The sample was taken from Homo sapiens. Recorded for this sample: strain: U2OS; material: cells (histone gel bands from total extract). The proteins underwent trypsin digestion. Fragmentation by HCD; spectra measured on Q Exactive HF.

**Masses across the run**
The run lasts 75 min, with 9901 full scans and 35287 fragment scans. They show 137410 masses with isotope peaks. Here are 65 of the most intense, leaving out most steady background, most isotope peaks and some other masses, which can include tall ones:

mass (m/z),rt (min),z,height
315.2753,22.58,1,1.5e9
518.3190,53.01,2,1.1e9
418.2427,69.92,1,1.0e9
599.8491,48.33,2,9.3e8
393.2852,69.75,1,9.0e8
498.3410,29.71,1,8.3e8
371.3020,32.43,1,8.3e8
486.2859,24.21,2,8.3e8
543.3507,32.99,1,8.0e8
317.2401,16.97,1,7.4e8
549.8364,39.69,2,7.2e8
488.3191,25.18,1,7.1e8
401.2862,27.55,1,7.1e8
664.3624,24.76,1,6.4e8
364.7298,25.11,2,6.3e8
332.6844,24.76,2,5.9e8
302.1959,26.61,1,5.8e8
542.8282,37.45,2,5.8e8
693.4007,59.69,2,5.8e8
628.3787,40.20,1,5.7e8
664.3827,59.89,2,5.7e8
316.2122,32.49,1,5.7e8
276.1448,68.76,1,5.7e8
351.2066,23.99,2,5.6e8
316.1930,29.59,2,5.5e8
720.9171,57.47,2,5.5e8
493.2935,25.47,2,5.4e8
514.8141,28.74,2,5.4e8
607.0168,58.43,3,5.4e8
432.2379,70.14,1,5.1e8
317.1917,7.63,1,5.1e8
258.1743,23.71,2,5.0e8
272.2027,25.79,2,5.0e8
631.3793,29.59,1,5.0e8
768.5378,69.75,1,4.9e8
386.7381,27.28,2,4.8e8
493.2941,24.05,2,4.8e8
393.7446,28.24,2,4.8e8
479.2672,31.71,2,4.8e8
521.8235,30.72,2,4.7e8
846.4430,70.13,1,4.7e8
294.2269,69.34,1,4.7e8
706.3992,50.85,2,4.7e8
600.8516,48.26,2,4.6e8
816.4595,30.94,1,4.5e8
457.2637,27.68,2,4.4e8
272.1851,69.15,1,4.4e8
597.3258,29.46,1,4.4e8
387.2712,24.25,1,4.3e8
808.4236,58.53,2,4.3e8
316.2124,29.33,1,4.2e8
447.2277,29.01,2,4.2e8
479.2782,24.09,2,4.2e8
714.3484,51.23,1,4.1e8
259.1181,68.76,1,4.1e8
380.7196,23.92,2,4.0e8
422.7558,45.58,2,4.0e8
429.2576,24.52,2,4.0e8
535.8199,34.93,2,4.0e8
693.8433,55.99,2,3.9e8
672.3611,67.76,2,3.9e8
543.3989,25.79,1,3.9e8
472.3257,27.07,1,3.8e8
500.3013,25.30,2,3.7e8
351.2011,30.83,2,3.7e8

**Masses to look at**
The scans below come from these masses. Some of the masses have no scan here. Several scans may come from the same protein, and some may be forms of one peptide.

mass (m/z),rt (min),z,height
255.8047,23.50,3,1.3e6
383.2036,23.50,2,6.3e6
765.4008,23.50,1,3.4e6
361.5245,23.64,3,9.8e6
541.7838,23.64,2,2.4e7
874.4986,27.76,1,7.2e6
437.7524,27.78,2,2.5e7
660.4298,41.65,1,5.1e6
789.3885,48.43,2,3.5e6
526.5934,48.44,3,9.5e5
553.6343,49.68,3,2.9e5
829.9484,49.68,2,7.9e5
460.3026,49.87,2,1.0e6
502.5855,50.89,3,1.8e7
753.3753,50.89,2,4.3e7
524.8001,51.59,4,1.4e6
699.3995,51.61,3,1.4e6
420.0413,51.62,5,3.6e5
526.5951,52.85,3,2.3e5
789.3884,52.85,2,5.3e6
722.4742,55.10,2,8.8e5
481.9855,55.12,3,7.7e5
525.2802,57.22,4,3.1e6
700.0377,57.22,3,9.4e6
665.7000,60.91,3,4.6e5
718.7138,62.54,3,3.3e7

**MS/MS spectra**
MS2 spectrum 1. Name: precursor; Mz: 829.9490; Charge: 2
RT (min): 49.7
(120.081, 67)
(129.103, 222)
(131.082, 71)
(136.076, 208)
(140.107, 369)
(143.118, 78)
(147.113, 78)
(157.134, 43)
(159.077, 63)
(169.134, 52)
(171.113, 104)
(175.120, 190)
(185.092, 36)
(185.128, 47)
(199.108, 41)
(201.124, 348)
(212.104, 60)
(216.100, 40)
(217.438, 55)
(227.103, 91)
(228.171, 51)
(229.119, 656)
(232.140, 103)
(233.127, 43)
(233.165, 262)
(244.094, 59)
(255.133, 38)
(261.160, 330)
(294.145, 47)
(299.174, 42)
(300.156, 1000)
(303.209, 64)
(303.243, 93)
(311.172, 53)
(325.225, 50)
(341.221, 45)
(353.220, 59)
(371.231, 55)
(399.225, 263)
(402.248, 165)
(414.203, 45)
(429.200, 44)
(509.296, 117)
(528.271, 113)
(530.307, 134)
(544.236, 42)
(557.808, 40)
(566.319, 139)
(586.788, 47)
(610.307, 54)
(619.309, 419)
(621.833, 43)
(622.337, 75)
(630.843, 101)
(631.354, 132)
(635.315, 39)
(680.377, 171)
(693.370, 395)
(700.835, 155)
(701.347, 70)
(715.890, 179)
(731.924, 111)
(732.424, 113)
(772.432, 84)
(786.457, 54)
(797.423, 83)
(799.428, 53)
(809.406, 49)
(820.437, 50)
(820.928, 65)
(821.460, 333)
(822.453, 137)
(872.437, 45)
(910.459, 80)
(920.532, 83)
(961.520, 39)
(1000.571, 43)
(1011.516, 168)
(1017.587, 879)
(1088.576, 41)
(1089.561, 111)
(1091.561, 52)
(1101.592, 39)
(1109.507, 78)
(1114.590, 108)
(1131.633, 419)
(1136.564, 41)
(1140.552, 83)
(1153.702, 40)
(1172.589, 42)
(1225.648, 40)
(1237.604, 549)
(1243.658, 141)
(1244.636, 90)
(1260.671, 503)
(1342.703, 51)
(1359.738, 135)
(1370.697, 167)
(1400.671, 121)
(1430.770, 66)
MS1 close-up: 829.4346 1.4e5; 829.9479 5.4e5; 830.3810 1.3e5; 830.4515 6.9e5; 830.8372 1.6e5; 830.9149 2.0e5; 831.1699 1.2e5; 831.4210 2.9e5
Ranking:
* DLAVENPVKYQGLGR: 99%
Matched peaks: 136.08 -> Imm-Y; 143.12 -> int AV-CO; 157.13 -> int LA-CO; 171.11 -> int AV; 175.12 -> y1; 185.13 -> int LA; 201.12 -> a2; 212.10 -> int NP; 216.10 -> int EN-CO; 228.17 -> int VK; 229.12 -> b2; 232.14 -> y2; 244.09 -> int EN; 299.17 -> int QGL; 300.16 -> b3; 311.17 -> int NPV; 325.23 -> int PVK; 371.23 -> a4; 399.23 -> b4; 402.25 -> y4; 414.20 -> int AVEN; 509.30 -> y9²⁺; 528.27 -> b5; 530.31 -> y5; 557.81 -> y10-NH3²⁺; 566.32 -> y10²⁺; 621.83 -> y11-H2O²⁺; 630.84 -> y11²⁺; 680.38 -> y12²⁺; 693.37 -> y6; 715.89 -> y13²⁺; 772.43 -> y14²⁺; 821.46 -> y7; 920.53 -> y8; 1000.57 -> y9-NH3; 1017.59 -> y9; 1114.59 -> y10-NH3; 1131.63 -> y10; 1243.66 -> y11-NH3; 1260.67 -> y11; 1342.70 -> y12-NH3; 1359.74 -> y12; 1430.77 -> y13
Likely interfering peptide: IFYPETTDIYDRK (2+), giving 147.11 -> y1; 261.16 -> b2; 910.46 -> y7; 1011.52 -> y8; 1140.55 -> y9; 1237.60 -> y10; 1400.67 -> y11

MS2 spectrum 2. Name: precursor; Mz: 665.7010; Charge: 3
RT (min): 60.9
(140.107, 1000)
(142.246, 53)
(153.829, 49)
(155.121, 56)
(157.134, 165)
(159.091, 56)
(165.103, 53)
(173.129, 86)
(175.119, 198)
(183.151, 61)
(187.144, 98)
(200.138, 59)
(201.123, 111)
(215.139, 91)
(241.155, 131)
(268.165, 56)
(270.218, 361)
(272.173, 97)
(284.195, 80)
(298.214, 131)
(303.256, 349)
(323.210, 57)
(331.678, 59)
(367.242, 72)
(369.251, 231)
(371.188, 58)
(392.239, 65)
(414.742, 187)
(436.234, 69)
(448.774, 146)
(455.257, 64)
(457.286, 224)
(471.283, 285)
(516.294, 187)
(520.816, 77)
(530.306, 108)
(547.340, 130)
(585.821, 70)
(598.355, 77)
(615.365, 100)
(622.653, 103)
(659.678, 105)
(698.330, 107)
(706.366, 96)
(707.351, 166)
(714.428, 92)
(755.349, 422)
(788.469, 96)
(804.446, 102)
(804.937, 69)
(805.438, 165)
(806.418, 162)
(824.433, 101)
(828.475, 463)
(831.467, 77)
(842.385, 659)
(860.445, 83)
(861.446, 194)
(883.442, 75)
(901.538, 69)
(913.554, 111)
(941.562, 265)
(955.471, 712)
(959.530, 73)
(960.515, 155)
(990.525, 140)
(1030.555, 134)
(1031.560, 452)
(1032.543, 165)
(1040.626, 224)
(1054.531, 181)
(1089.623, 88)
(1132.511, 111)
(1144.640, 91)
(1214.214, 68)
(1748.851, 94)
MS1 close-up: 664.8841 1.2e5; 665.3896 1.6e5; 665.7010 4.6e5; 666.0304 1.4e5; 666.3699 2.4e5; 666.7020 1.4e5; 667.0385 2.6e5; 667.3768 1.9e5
Ranking:
* RPLYK(+56.03)NIVLSGGSTMFR: 90%
Matched peaks: 175.12 -> y1; 367.24 -> b3; 414.74 -> b6²⁺; 471.28 -> b7²⁺; 520.82 -> b8²⁺; 530.31 -> b4; 698.33 -> y6; 714.43 -> b5; 755.35 -> y7; 806.42 -> y14-NH3²⁺; 828.48 -> b6; 842.39 -> y8; 941.56 -> b7; 955.47 -> y9; 1040.63 -> b8; 1054.53 -> y10

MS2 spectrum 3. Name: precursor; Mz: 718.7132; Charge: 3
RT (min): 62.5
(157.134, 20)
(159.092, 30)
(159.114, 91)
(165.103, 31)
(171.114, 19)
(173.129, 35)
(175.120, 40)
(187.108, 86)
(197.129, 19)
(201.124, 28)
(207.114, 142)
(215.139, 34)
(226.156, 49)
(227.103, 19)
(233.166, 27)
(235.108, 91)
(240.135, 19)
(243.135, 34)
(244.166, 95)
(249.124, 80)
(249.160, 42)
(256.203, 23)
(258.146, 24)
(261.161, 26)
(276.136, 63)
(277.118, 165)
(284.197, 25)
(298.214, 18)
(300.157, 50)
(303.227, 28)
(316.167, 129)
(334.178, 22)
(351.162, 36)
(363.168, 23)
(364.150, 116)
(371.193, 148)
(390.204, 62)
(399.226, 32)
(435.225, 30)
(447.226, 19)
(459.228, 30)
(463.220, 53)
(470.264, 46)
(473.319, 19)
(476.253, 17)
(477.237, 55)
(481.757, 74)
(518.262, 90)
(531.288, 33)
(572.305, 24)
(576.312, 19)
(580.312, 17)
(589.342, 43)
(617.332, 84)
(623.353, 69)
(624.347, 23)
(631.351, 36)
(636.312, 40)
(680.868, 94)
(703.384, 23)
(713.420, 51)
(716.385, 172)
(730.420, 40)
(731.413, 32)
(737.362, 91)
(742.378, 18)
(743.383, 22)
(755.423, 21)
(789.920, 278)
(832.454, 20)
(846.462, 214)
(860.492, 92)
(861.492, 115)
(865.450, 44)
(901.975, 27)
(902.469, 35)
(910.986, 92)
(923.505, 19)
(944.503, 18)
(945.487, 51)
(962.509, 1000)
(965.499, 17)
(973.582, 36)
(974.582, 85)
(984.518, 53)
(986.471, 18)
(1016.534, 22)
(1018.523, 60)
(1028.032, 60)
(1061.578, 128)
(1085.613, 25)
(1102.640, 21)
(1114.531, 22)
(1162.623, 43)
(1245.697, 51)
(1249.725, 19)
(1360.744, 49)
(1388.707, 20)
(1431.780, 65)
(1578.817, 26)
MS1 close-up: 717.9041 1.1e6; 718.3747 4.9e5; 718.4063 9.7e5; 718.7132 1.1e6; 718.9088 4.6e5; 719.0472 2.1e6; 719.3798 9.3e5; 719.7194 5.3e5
Ranking:
* VSFELFADK(+56.03)VPKTAENFR: 90%
Matched peaks: 159.11 -> a2; 175.12 -> y1; 187.11 -> b2; 197.13 -> int VP; 207.11 -> int SF-CO; 215.14 -> int EL-CO; 226.16 -> int PK; 233.17 -> int LF-CO; 235.11 -> int SF; 243.14 -> int EL; 249.12 -> int FE-CO; 256.20 -> int K(+56.03)V-CO; 261.16 -> int LF; 277.12 -> int FE; 284.20 -> int K(+56.03)V; 300.16 -> int DK(+56.03); 316.17 -> b3-H2O; 334.18 -> b3; 364.15 -> int SFE; 371.19 -> int ADK(+56.03); 390.20 -> int FEL; 399.23 -> int DK(+56.03)V; 435.23 -> a4; 447.23 -> int LFAD; 463.22 -> b4; 470.26 -> int ADK(+56.03)V; 477.24 -> int SFEL; 481.76 -> y8²⁺; 518.26 -> int FADK(+56.03); 531.29 -> y9²⁺; 623.35 -> y10²⁺; 636.31 -> y5; 680.87 -> y11²⁺; 716.39 -> y12²⁺; 737.36 -> y6; 789.92 -> y13²⁺; 846.46 -> y14²⁺; 865.45 -> y7; 901.98 -> y15-H2O²⁺; 902.47 -> y15-NH3²⁺; 910.99 -> y15²⁺; 944.50 -> y8-H2O; 945.49 -> y8-NH3; 962.51 -> y8; 984.52 -> y16²⁺; 1028.03 -> y17²⁺; 1061.58 -> y9; 1245.70 -> y10; 1578.82 -> y13

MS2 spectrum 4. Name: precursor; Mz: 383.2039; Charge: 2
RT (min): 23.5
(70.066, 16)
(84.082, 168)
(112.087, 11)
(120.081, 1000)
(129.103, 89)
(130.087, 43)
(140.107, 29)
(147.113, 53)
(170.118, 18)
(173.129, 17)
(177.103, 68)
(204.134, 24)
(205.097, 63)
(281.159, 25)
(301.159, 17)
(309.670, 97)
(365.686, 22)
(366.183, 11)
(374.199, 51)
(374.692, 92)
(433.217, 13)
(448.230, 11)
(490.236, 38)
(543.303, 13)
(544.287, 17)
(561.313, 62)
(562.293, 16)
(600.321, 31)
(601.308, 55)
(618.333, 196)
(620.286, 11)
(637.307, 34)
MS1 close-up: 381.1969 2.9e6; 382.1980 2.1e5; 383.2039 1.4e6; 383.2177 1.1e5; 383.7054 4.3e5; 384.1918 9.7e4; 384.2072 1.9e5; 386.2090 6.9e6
Ranking:
* FGSRNGK: 99%
Matched peaks: 84.08 -> Imm-K-NH3; 112.09 -> Imm-R-NH3; 120.08 -> Imm-F; 129.10 -> y1-H2O; 130.09 -> y1-NH3; 147.11 -> y1; 177.10 -> a2; 204.13 -> y2; 205.10 -> b2; 281.16 -> y5²⁺; 301.16 -> y6-NH3²⁺; 309.67 -> y6²⁺; 374.20 -> precursor-H2O²⁺; 374.69 -> precursor-NH3²⁺; 448.23 -> b4; 543.30 -> y5-H2O; 544.29 -> y5-NH3; 561.31 -> y5; 600.32 -> y6-H2O; 601.31 -> y6-NH3; 618.33 -> y6

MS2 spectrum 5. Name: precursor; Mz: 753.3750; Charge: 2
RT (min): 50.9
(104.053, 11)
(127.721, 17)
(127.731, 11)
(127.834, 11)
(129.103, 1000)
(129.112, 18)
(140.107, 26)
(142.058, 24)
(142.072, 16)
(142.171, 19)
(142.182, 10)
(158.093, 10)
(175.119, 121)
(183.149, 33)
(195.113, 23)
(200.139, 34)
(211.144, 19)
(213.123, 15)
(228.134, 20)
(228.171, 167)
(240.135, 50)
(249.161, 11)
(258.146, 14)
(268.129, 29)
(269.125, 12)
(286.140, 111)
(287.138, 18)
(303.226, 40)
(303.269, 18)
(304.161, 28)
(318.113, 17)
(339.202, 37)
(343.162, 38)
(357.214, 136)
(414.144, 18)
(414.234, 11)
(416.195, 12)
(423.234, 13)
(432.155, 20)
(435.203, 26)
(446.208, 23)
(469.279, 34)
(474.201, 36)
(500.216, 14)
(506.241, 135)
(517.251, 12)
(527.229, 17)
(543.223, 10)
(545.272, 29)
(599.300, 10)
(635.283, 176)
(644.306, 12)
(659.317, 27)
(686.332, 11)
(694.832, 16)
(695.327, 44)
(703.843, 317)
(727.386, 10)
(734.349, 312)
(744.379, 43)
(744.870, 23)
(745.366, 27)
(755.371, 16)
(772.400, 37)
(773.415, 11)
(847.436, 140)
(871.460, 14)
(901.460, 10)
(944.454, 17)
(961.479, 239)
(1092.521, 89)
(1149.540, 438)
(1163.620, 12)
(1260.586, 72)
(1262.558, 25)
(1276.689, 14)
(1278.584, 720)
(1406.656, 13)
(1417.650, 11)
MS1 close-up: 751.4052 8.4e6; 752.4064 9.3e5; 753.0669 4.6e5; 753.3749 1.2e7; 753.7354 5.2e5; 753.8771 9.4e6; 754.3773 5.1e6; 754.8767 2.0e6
Ranking:
* VKEGMNIVEAMER: 99%
Matched peaks: 104.05 -> Imm-M; 129.11 -> Imm-R; 158.09 -> y1-NH3; 175.12 -> y1; 200.14 -> int NI-CO; 211.14 -> b2-NH3; 228.13 -> int NI; 228.17 -> b2; 240.14 -> int KE-H2O; 258.15 -> int KE; 287.14 -> y2-NH3; 304.16 -> y2; 318.11 -> int EGM; 339.20 -> b3-H2O; 357.21 -> b3; 414.23 -> b4; 416.20 -> int GMNI; 432.16 -> int EGMN; 435.20 -> y3; 446.21 -> int KEGM; 506.24 -> y4; 545.27 -> b5; 635.28 -> y5; 659.32 -> b6; 694.83 -> y12-H2O²⁺; 695.33 -> y12-NH3²⁺; 703.84 -> y12²⁺; 734.35 -> y6; 744.38 -> precursor-H2O²⁺; 744.87 -> precursor-NH3²⁺; 745.37 -> precursor-NH3²⁺ iso1; 755.37 -> b7-NH3; 772.40 -> b7; 847.44 -> y7; 944.45 -> y8-NH3; 961.48 -> y8; 1092.52 -> y9; 1149.54 -> y10; 1278.58 -> y11

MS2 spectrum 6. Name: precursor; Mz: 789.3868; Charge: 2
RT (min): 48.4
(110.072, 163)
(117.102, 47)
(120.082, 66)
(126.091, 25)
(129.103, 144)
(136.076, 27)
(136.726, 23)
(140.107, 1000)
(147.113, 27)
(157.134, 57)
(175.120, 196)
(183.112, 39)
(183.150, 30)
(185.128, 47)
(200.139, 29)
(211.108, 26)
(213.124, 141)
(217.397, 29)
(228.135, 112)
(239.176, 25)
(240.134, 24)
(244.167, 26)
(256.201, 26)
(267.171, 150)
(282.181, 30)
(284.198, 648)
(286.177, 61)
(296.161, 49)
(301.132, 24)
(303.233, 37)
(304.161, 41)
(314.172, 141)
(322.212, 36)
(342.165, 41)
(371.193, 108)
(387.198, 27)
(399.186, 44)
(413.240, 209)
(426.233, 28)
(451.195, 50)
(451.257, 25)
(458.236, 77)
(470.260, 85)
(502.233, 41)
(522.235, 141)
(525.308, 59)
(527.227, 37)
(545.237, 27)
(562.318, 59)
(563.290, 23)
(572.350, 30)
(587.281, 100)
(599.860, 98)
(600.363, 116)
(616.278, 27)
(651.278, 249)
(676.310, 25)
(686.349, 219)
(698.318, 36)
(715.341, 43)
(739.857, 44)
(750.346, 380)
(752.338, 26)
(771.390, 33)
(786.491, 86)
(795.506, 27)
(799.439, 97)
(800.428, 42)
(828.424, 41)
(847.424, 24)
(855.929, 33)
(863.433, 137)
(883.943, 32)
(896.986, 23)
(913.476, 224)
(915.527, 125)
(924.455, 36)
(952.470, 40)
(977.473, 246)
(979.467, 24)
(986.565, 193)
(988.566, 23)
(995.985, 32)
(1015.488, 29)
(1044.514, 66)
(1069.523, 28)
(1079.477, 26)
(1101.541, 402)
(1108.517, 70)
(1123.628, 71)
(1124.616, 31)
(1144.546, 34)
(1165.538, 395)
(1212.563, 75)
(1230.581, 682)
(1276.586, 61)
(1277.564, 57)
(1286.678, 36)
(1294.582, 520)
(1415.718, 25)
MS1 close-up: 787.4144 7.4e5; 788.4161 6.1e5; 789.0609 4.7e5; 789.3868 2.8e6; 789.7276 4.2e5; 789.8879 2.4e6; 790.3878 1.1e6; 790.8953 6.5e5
Relative to scan 5, this peptide measures about 72.02 Da heavier. Recurring here: that scan's y1 and y2. Shifted by that mass, divided by the ion's charge: that scan's y12²⁺ to 739.86.
Ranking:
* VK(+56.03)EGMNIVEAM(+15.99)ER: 90%
Matched peaks: 175.12 -> y1; 256.20 -> a2; 267.17 -> b2-NH3; 284.20 -> b2; 304.16 -> y2; 371.19 -> int K(+56.03)EG; 387.20 -> y3-CH4SO; 413.24 -> b3; 451.20 -> y3; 458.24 -> y4-CH4SO; 470.26 -> b4; 502.23 -> int K(+56.03)EGM; 522.24 -> y4; 587.28 -> y5-CH4SO; 651.28 -> y5; 686.35 -> y6-CH4SO; 698.32 -> b6-NH3; 715.34 -> b6; 739.86 -> y12²⁺; 750.35 -> y6; 828.42 -> b7; 863.43 -> y7; 913.48 -> y8-CH4SO; 977.47 -> y8; 1044.51 -> y9-CH4SO; 1101.54 -> y10-CH4SO; 1108.52 -> y9; 1165.54 -> y10; 1230.58 -> y11-CH4SO; 1277.56 -> y11-NH3; 1294.58 -> y11

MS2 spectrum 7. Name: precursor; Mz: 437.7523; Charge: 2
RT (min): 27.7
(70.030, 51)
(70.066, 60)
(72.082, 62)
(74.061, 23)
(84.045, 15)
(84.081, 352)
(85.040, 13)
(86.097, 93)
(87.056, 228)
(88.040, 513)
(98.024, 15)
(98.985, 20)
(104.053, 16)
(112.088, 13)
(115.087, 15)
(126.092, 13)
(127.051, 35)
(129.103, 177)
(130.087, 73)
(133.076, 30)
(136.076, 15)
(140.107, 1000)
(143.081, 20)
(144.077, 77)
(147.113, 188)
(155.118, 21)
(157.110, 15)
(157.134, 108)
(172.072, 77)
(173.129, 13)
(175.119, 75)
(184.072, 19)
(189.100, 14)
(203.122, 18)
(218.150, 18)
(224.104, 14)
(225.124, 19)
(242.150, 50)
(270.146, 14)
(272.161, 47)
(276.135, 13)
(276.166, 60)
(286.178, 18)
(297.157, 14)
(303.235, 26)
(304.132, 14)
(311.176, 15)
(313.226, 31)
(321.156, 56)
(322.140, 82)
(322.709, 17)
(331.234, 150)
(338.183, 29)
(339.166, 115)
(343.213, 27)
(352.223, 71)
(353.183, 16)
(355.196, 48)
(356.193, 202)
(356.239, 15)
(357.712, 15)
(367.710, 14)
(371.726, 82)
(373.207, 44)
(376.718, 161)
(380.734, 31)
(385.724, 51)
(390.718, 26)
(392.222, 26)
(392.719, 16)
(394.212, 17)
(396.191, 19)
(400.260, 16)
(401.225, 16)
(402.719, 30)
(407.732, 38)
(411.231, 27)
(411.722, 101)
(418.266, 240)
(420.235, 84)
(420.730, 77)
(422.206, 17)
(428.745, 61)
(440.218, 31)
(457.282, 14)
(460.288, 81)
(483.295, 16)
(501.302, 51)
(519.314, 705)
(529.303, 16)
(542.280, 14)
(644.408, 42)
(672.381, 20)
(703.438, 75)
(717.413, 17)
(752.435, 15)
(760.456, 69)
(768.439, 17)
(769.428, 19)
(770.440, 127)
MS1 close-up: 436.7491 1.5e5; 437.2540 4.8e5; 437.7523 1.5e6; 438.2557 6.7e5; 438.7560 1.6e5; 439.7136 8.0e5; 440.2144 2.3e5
Ranking:
* NGK(+56.03)TSK(+56.03)K: 90%
Matched peaks: 74.06 -> Imm-T; 84.08 -> Imm-K-NH3; 87.06 -> a1; 129.10 -> y1-H2O; 130.09 -> y1-NH3; 144.08 -> a2; 147.11 -> y1; 172.07 -> b2; 313.23 -> y2-H2O; 331.23 -> y2; 338.18 -> b3-H2O; 339.17 -> b3-NH3; 343.21 -> y5-H2O²⁺; 352.22 -> y5²⁺; 355.20 -> int K(+56.03)TS-H2O; 356.19 -> b3; 371.73 -> y6-H2O²⁺; 373.21 -> int K(+56.03)TS; 380.73 -> y6²⁺; 400.26 -> y3-H2O; 418.27 -> y3; 428.75 -> precursor-H2O²⁺; 440.22 -> b4-NH3; 501.30 -> y4-H2O; 519.31 -> y4; 703.44 -> y5; 760.46 -> y6

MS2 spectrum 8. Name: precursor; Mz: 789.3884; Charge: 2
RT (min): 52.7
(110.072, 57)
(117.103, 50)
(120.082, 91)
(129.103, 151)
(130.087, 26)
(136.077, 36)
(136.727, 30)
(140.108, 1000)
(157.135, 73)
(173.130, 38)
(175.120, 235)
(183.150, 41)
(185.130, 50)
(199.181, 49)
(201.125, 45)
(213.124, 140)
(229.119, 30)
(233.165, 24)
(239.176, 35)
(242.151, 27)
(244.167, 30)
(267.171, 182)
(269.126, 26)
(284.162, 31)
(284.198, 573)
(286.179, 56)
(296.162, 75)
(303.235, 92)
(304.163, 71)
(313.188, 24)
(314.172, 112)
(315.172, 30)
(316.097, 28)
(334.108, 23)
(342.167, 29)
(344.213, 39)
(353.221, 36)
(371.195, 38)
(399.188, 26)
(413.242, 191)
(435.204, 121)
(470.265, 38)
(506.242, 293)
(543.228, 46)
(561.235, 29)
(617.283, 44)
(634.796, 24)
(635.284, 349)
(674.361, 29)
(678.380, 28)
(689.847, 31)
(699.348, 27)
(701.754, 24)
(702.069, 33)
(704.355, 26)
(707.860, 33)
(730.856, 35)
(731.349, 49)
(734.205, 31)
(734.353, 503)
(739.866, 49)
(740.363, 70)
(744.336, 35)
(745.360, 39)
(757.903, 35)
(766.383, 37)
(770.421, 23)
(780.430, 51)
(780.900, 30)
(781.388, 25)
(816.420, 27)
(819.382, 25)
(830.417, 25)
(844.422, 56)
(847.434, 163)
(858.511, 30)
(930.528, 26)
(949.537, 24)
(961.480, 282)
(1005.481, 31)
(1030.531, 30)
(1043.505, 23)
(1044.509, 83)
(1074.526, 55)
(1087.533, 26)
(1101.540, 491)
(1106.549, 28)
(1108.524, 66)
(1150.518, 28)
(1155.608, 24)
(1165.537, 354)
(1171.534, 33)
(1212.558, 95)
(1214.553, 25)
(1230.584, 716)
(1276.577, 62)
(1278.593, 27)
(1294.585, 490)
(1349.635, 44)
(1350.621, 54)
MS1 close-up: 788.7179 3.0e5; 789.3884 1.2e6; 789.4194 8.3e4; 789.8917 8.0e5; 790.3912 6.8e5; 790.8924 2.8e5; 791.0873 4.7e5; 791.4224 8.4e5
The same precursor as scan 6, but 4 min later. A modification may sit on another residue here, which would move the fragments between the two sites. Shared peaks include that scan's b2, b3, b4, y1, y2, y9, y10 and y11.
Ranking:
* VK(+56.03)EGM(+15.99)NIVEAMER: 90%
Matched peaks: 175.12 -> y1; 201.13 -> int VE-CO; 229.12 -> int VE; 267.17 -> b2-NH3; 284.20 -> b2; 286.18 -> int K(+56.03)E-CO; 296.16 -> int K(+56.03)E-H2O; 304.16 -> y2; 314.17 -> int K(+56.03)E; 316.10 -> int EGM(+15.99)-H2O; 334.11 -> int EGM(+15.99); 371.20 -> int K(+56.03)EG; 413.24 -> b3; 435.20 -> y3; 470.27 -> b4; 506.24 -> y4; 635.28 -> y5; 730.86 -> y12-H2O²⁺; 731.35 -> b6; 734.35 -> y6; 780.43 -> b7-CH4SO; 830.42 -> y7-NH3; 844.42 -> b7; 847.43 -> y7; 961.48 -> y8; 1101.54 -> y10-CH4SO; 1108.52 -> y9; 1165.54 -> y10; 1230.58 -> y11-CH4SO; 1276.58 -> y11-H2O; 1294.59 -> y11

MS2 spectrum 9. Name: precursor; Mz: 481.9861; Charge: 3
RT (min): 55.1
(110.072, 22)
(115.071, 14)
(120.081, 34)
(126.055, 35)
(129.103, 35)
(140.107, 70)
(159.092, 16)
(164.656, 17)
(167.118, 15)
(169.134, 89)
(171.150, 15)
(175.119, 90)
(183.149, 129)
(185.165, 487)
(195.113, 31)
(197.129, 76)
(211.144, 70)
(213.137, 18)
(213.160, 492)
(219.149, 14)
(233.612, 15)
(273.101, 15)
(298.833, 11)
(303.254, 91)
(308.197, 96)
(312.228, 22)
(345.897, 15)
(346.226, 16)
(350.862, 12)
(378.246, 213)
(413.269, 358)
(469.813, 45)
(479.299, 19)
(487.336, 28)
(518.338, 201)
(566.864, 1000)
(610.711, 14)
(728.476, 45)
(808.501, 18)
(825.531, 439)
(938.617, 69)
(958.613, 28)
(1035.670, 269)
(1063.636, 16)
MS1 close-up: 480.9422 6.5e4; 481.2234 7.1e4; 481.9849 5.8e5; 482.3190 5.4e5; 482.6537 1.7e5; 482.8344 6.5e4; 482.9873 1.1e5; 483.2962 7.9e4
Ranking:
* IVVPPLPGK(+56.03)ALKR: 85%
Matched peaks: 167.12 -> int PP-CO; 169.13 -> int VP-CO; 175.12 -> y1; 183.15 -> int PL-CO; 185.17 -> a2; 195.11 -> int PP; 197.13 -> int VP; 211.14 -> int PL; 213.16 -> b2; 308.20 -> int PPL; 312.23 -> b3; 378.25 -> y10³⁺; 413.27 -> y7²⁺; 469.81 -> y8²⁺; 487.34 -> y4; 518.34 -> y9²⁺; 566.86 -> y10²⁺; 728.48 -> y6; 808.50 -> y7-NH3; 825.53 -> y7; 938.62 -> y8; 1035.67 -> y9

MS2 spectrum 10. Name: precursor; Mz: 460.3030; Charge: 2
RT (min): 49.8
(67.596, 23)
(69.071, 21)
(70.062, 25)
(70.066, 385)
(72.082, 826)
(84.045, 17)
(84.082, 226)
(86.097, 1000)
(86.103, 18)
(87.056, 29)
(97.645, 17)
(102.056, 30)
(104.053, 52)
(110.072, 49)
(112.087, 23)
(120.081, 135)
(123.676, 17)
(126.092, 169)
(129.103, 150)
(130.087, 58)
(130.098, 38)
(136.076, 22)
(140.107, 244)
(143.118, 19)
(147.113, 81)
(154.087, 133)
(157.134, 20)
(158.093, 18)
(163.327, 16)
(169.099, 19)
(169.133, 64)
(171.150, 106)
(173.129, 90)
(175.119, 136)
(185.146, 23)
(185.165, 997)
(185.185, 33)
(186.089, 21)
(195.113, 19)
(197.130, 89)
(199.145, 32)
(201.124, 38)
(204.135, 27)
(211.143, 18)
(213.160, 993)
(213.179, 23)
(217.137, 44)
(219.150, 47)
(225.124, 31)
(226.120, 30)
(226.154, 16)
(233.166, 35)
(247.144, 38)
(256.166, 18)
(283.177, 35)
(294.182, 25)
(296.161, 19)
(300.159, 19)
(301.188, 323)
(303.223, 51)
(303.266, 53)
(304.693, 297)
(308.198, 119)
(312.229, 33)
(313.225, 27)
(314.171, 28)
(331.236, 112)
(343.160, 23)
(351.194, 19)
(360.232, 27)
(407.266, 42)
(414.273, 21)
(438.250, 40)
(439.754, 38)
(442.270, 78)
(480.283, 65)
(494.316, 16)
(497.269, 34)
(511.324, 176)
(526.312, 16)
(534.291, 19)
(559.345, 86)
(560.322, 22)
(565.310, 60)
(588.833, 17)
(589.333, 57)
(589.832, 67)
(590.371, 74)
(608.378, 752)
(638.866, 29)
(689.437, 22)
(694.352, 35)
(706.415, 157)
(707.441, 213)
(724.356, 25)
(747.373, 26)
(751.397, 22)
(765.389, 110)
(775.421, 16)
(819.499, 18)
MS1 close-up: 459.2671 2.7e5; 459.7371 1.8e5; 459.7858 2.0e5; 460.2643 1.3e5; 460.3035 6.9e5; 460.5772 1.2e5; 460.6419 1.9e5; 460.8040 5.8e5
Compared with scan 9, the neutral mass is about 524.35 Da lighter. Shared peaks include that scan's b2 and b3. Moved by the same mass, divided by the ion's charge: that scan's y6 to 204.14 (y2 here), y7 to 301.19 (y3 here), y8 to 414.27 (y4 here), y9 to 511.32 (y5 here), y9²⁺ to 256.17 (y5²⁺ here).
Ranking:
* IVVPPLPGK: 99%
Matched peaks: 70.07 -> Imm-P; 72.08 -> Imm-V; 84.08 -> Imm-K-NH3; 86.10 -> Imm-L/I; 129.10 -> y1-H2O; 130.09 -> y1-NH3; 147.11 -> y1; 169.13 -> int VP-CO; 171.15 -> int VV-CO; 185.17 -> a2; 195.11 -> int PP; 197.13 -> int VP; 199.15 -> int VV; 204.14 -> y2; 211.14 -> int PL; 213.16 -> b2; 256.17 -> y5²⁺; 283.18 -> y3-H2O; 294.18 -> int VPP; 301.19 -> y3; 304.69 -> y6²⁺; 308.20 -> int PPL; 312.23 -> b3; 407.27 -> int VPPL; 414.27 -> y4; 511.32 -> y5; 608.38 -> y6; 707.44 -> y7

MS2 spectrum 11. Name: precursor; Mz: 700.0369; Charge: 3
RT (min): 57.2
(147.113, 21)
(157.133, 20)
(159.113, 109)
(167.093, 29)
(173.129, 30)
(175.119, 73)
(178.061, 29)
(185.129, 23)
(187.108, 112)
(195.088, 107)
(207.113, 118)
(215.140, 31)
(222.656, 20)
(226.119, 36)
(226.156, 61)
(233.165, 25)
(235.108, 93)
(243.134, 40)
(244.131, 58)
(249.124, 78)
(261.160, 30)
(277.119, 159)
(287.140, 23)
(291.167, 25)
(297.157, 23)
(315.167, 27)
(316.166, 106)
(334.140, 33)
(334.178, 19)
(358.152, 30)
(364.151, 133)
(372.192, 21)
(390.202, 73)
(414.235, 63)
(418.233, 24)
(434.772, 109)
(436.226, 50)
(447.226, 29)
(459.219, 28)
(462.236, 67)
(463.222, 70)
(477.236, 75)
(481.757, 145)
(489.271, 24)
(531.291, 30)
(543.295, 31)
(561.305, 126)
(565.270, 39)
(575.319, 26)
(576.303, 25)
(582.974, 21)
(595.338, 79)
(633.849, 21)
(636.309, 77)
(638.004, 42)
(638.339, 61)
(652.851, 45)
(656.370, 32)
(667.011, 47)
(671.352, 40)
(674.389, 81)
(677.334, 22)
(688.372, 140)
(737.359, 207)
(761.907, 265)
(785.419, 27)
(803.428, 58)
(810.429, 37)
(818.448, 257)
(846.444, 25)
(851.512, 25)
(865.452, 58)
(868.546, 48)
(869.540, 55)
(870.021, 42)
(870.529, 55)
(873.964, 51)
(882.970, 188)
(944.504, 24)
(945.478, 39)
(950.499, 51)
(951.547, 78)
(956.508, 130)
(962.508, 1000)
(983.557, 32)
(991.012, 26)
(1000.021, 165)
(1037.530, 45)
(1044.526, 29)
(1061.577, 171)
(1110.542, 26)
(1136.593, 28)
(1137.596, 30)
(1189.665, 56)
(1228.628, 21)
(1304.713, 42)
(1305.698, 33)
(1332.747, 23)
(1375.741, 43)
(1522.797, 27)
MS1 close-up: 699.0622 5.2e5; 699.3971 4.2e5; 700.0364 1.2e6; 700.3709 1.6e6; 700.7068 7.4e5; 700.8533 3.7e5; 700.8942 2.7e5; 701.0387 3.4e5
Against scan 3, the neutral mass is about 56.03 Da lighter. Recurring here: scan 3's y1, y5, y6, y7, y8, y8²⁺, y9 and y9²⁺. Shifted by that mass, divided by the ion's charge: scan 3's y10 to 1189.67, y10²⁺ to 595.34, y11²⁺ to 652.85, y12²⁺ to 688.37, y13 to 1522.80.
Ranking:
* VSFELFADKVPKTAENFR: 99%
Matched peaks: 159.11 -> a2; 175.12 -> y1; 187.11 -> b2; 207.11 -> int SF-CO; 215.14 -> int EL-CO; 226.16 -> int PK; 233.17 -> int LF-CO; 235.11 -> int SF; 243.13 -> int EL; 244.13 -> int DK; 249.12 -> int FE-CO; 261.16 -> int LF; 277.12 -> int FE; 315.17 -> int ADK; 316.17 -> b3-H2O; 334.14 -> int FAD; 334.18 -> b3; 364.15 -> int SFE; 372.19 -> int FEL-H2O; 390.20 -> int FEL; 414.24 -> int ADKV; 436.23 -> y3; 447.23 -> int LFAD; 462.24 -> int FADK; 463.22 -> b4; 477.24 -> int SFEL; 481.76 -> y8²⁺; 531.29 -> y9²⁺; 565.27 -> y4; 576.30 -> b5; 595.34 -> y10²⁺; 636.31 -> y5; 638.00 -> y16³⁺; 638.34 -> y16³⁺ iso1; 652.85 -> y11²⁺; 667.01 -> y17³⁺; 688.37 -> y12²⁺; 737.36 -> y6; 761.91 -> y13²⁺; 818.45 -> y14²⁺; 865.45 -> y7; 873.96 -> y15-H2O²⁺; 882.97 -> y15²⁺; 944.50 -> y8-H2O; 945.48 -> y8-NH3; 956.51 -> y16²⁺; 962.51 -> y8; 991.01 -> y17-H2O²⁺; 1000.02 -> y17²⁺; 1037.53 -> b9; 1061.58 -> y9; 1136.59 -> b10; 1137.60 -> b10 iso1; 1189.67 -> y10; 1304.71 -> y11; 1375.74 -> y12; 1522.80 -> y13

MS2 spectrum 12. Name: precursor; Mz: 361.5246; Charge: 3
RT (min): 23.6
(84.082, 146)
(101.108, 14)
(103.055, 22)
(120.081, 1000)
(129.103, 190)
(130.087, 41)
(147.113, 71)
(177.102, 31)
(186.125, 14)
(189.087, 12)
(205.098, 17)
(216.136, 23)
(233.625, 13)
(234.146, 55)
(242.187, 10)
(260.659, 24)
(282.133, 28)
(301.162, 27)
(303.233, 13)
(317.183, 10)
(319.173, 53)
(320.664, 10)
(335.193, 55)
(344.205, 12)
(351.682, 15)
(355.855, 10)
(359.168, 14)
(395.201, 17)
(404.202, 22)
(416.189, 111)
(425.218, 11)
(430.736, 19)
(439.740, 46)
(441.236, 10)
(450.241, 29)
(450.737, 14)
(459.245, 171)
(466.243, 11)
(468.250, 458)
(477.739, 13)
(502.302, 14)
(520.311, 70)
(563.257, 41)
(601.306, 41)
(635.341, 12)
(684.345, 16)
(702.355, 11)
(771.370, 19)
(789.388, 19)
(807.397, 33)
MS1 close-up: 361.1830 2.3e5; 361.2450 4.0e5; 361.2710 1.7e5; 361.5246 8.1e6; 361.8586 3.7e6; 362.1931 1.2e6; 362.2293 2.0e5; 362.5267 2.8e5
Relative to scan 4, the neutral mass is about 317.16 Da heavier. The peaks in common include scan 4's b2 and y1. Moved by the same mass, divided by the ion's charge: scan 4's y5²⁺ to 439.74 (y8²⁺ here), y6²⁺ to 468.25 (y9²⁺ here).
Ranking:
* FGSRN(+0.98)GKTSK: 99%
Matched peaks: 84.08 -> Imm-K-NH3; 101.11 -> Imm-K; 120.08 -> Imm-F; 129.10 -> y1-H2O; 130.09 -> y1-NH3; 147.11 -> y1; 177.10 -> a2; 186.13 -> int GK; 189.09 -> int TS; 205.10 -> b2; 216.14 -> y2-H2O; 234.15 -> y2; 260.66 -> y5²⁺; 282.13 -> b5²⁺; 301.16 -> int GSR; 317.18 -> y3-H2O; 335.19 -> y3; 359.17 -> int SRN(+0.98); 416.19 -> int GSRN(+0.98); 425.22 -> b8²⁺; 430.74 -> y8-H2O²⁺; 439.74 -> y8²⁺; 459.25 -> y9-H2O²⁺; 468.25 -> y9²⁺; 502.30 -> y5-H2O; 520.31 -> y5; 563.26 -> b5; 635.34 -> y6

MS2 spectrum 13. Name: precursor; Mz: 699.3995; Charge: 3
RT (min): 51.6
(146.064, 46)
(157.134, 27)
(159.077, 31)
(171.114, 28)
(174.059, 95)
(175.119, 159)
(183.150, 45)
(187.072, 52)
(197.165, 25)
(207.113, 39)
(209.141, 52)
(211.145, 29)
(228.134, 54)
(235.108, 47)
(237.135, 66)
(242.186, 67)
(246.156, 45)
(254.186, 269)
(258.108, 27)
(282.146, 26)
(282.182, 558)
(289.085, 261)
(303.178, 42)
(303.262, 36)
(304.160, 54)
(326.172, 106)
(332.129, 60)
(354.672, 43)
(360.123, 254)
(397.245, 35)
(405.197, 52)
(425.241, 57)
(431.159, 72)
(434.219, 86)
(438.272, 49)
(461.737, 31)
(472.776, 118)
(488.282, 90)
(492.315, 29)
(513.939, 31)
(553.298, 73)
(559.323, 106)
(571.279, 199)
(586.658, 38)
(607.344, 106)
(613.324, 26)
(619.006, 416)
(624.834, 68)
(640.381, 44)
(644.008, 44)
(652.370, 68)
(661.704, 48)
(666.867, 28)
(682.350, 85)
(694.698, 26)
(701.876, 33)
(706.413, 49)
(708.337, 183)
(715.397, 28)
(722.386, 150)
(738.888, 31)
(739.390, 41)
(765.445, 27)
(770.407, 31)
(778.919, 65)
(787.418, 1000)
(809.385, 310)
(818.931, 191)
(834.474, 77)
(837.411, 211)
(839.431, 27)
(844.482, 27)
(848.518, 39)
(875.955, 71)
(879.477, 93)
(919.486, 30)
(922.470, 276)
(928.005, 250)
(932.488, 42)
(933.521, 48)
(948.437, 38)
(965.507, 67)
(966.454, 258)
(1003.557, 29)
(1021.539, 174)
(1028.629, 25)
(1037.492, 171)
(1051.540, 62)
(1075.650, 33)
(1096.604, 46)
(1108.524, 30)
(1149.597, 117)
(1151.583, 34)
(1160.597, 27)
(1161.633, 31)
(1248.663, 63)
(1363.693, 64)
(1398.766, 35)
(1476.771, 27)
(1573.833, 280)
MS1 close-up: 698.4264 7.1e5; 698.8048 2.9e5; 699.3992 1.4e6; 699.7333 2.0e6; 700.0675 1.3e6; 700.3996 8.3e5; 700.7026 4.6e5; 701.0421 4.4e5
Ranking:
* LKPK(+56.03)PIDVQVITHHMQR: 90%
Matched peaks: 175.12 -> y1; 183.15 -> int PI-CO; 211.15 -> int PI; 228.13 -> int VQ; 242.19 -> b2; 254.19 -> int PK(+56.03)-CO; 282.18 -> int PK(+56.03); 303.18 -> y2; 326.17 -> int PID; 354.67 -> y5²⁺; 405.20 -> y6²⁺; 425.24 -> int PIDV; 434.22 -> y3; 461.74 -> y7²⁺; 492.32 -> int PK(+56.03)PI; 553.30 -> int PIDVQ; 571.28 -> y4; 586.66 -> y14³⁺; 607.34 -> int PK(+56.03)PID; 619.01 -> y15³⁺; 624.83 -> y10²⁺; 652.37 -> int PIDVQV; 661.70 -> y16³⁺; 682.35 -> y11²⁺; 706.41 -> int PK(+56.03)PIDV; 708.34 -> y5; 738.89 -> y12²⁺; 739.39 -> y12²⁺ iso1; 787.42 -> y13²⁺; 809.39 -> y6; 848.52 -> b7; 879.48 -> y14²⁺; 919.49 -> y15-NH3²⁺; 922.47 -> y7; 928.01 -> y15²⁺; 1021.54 -> y8; 1075.65 -> b9; 1149.60 -> y9; 1248.66 -> y10; 1363.69 -> y11; 1476.77 -> y12; 1573.83 -> y13

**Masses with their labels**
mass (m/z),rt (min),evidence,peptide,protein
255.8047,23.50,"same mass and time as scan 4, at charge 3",FGSRNGK,PPIA
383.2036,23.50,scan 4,FGSRNGK,PPIA
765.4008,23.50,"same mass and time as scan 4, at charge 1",FGSRNGK,PPIA
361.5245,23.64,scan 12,FGSRN(+0.98)GKTSK,PPIA
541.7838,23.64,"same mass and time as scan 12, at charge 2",FGSRN(+0.98)GKTSK,PPIA
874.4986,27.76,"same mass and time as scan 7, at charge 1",NGK(+56.03)TSK(+56.03)K,PPIA
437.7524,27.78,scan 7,NGK(+56.03)TSK(+56.03)K,PPIA
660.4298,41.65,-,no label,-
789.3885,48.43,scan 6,VK(+56.03)EGMNIVEAM(+15.99)ER,PPIA
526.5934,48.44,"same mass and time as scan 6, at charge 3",VK(+56.03)EGMNIVEAM(+15.99)ER,PPIA
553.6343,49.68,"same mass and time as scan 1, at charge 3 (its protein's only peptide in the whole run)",DLAVENPVKYQGLGR,BCS1L (rests on one peptide)
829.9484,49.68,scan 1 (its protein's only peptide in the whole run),DLAVENPVKYQGLGR,BCS1L (rests on one peptide)
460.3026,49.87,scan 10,IVVPPLPGK,SNX12
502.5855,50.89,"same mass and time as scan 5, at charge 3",VKEGMNIVEAMER,PPIA
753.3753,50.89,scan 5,VKEGMNIVEAMER,PPIA
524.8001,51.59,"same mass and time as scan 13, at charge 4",LKPK(+56.03)PIDVQVITHHMQR,ACTR3
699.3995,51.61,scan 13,LKPK(+56.03)PIDVQVITHHMQR,ACTR3
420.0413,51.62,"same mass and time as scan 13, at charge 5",LKPK(+56.03)PIDVQVITHHMQR,ACTR3
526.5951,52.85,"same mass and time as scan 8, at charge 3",VK(+56.03)EGM(+15.99)NIVEAMER,PPIA
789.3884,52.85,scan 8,VK(+56.03)EGM(+15.99)NIVEAMER,PPIA
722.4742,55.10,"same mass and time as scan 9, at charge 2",IVVPPLPGK(+56.03)ALKR,SNX12
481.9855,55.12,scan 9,IVVPPLPGK(+56.03)ALKR,SNX12
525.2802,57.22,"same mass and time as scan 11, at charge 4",VSFELFADKVPKTAENFR,PPIA
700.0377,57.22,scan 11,VSFELFADKVPKTAENFR,PPIA
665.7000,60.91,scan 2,RPLYK(+56.03)NIVLSGGSTMFR,ACTR3
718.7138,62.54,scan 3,VSFELFADK(+56.03)VPKTAENFR,PPIA

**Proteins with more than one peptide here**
- Scans 2 and 13: 2 peptides of Actin-related protein 3 (ACTR3, P61158). These scans cover residues 313-329 and 358-374 of its 418 residues.
- Scans 3, 4, 5, 6, 7, 8, 11 and 12: 5 peptides of Peptidyl-prolyl cis-trans isomerase A (PPIA, P62937). These scans cover residues 20-37 and 132-155 of its 165 residues.
- Scans 9 and 10: 2 peptides of Sorting nexin-12 (SNX12, Q9UMY4). These scans cover residues 88-100 of its 162 residues.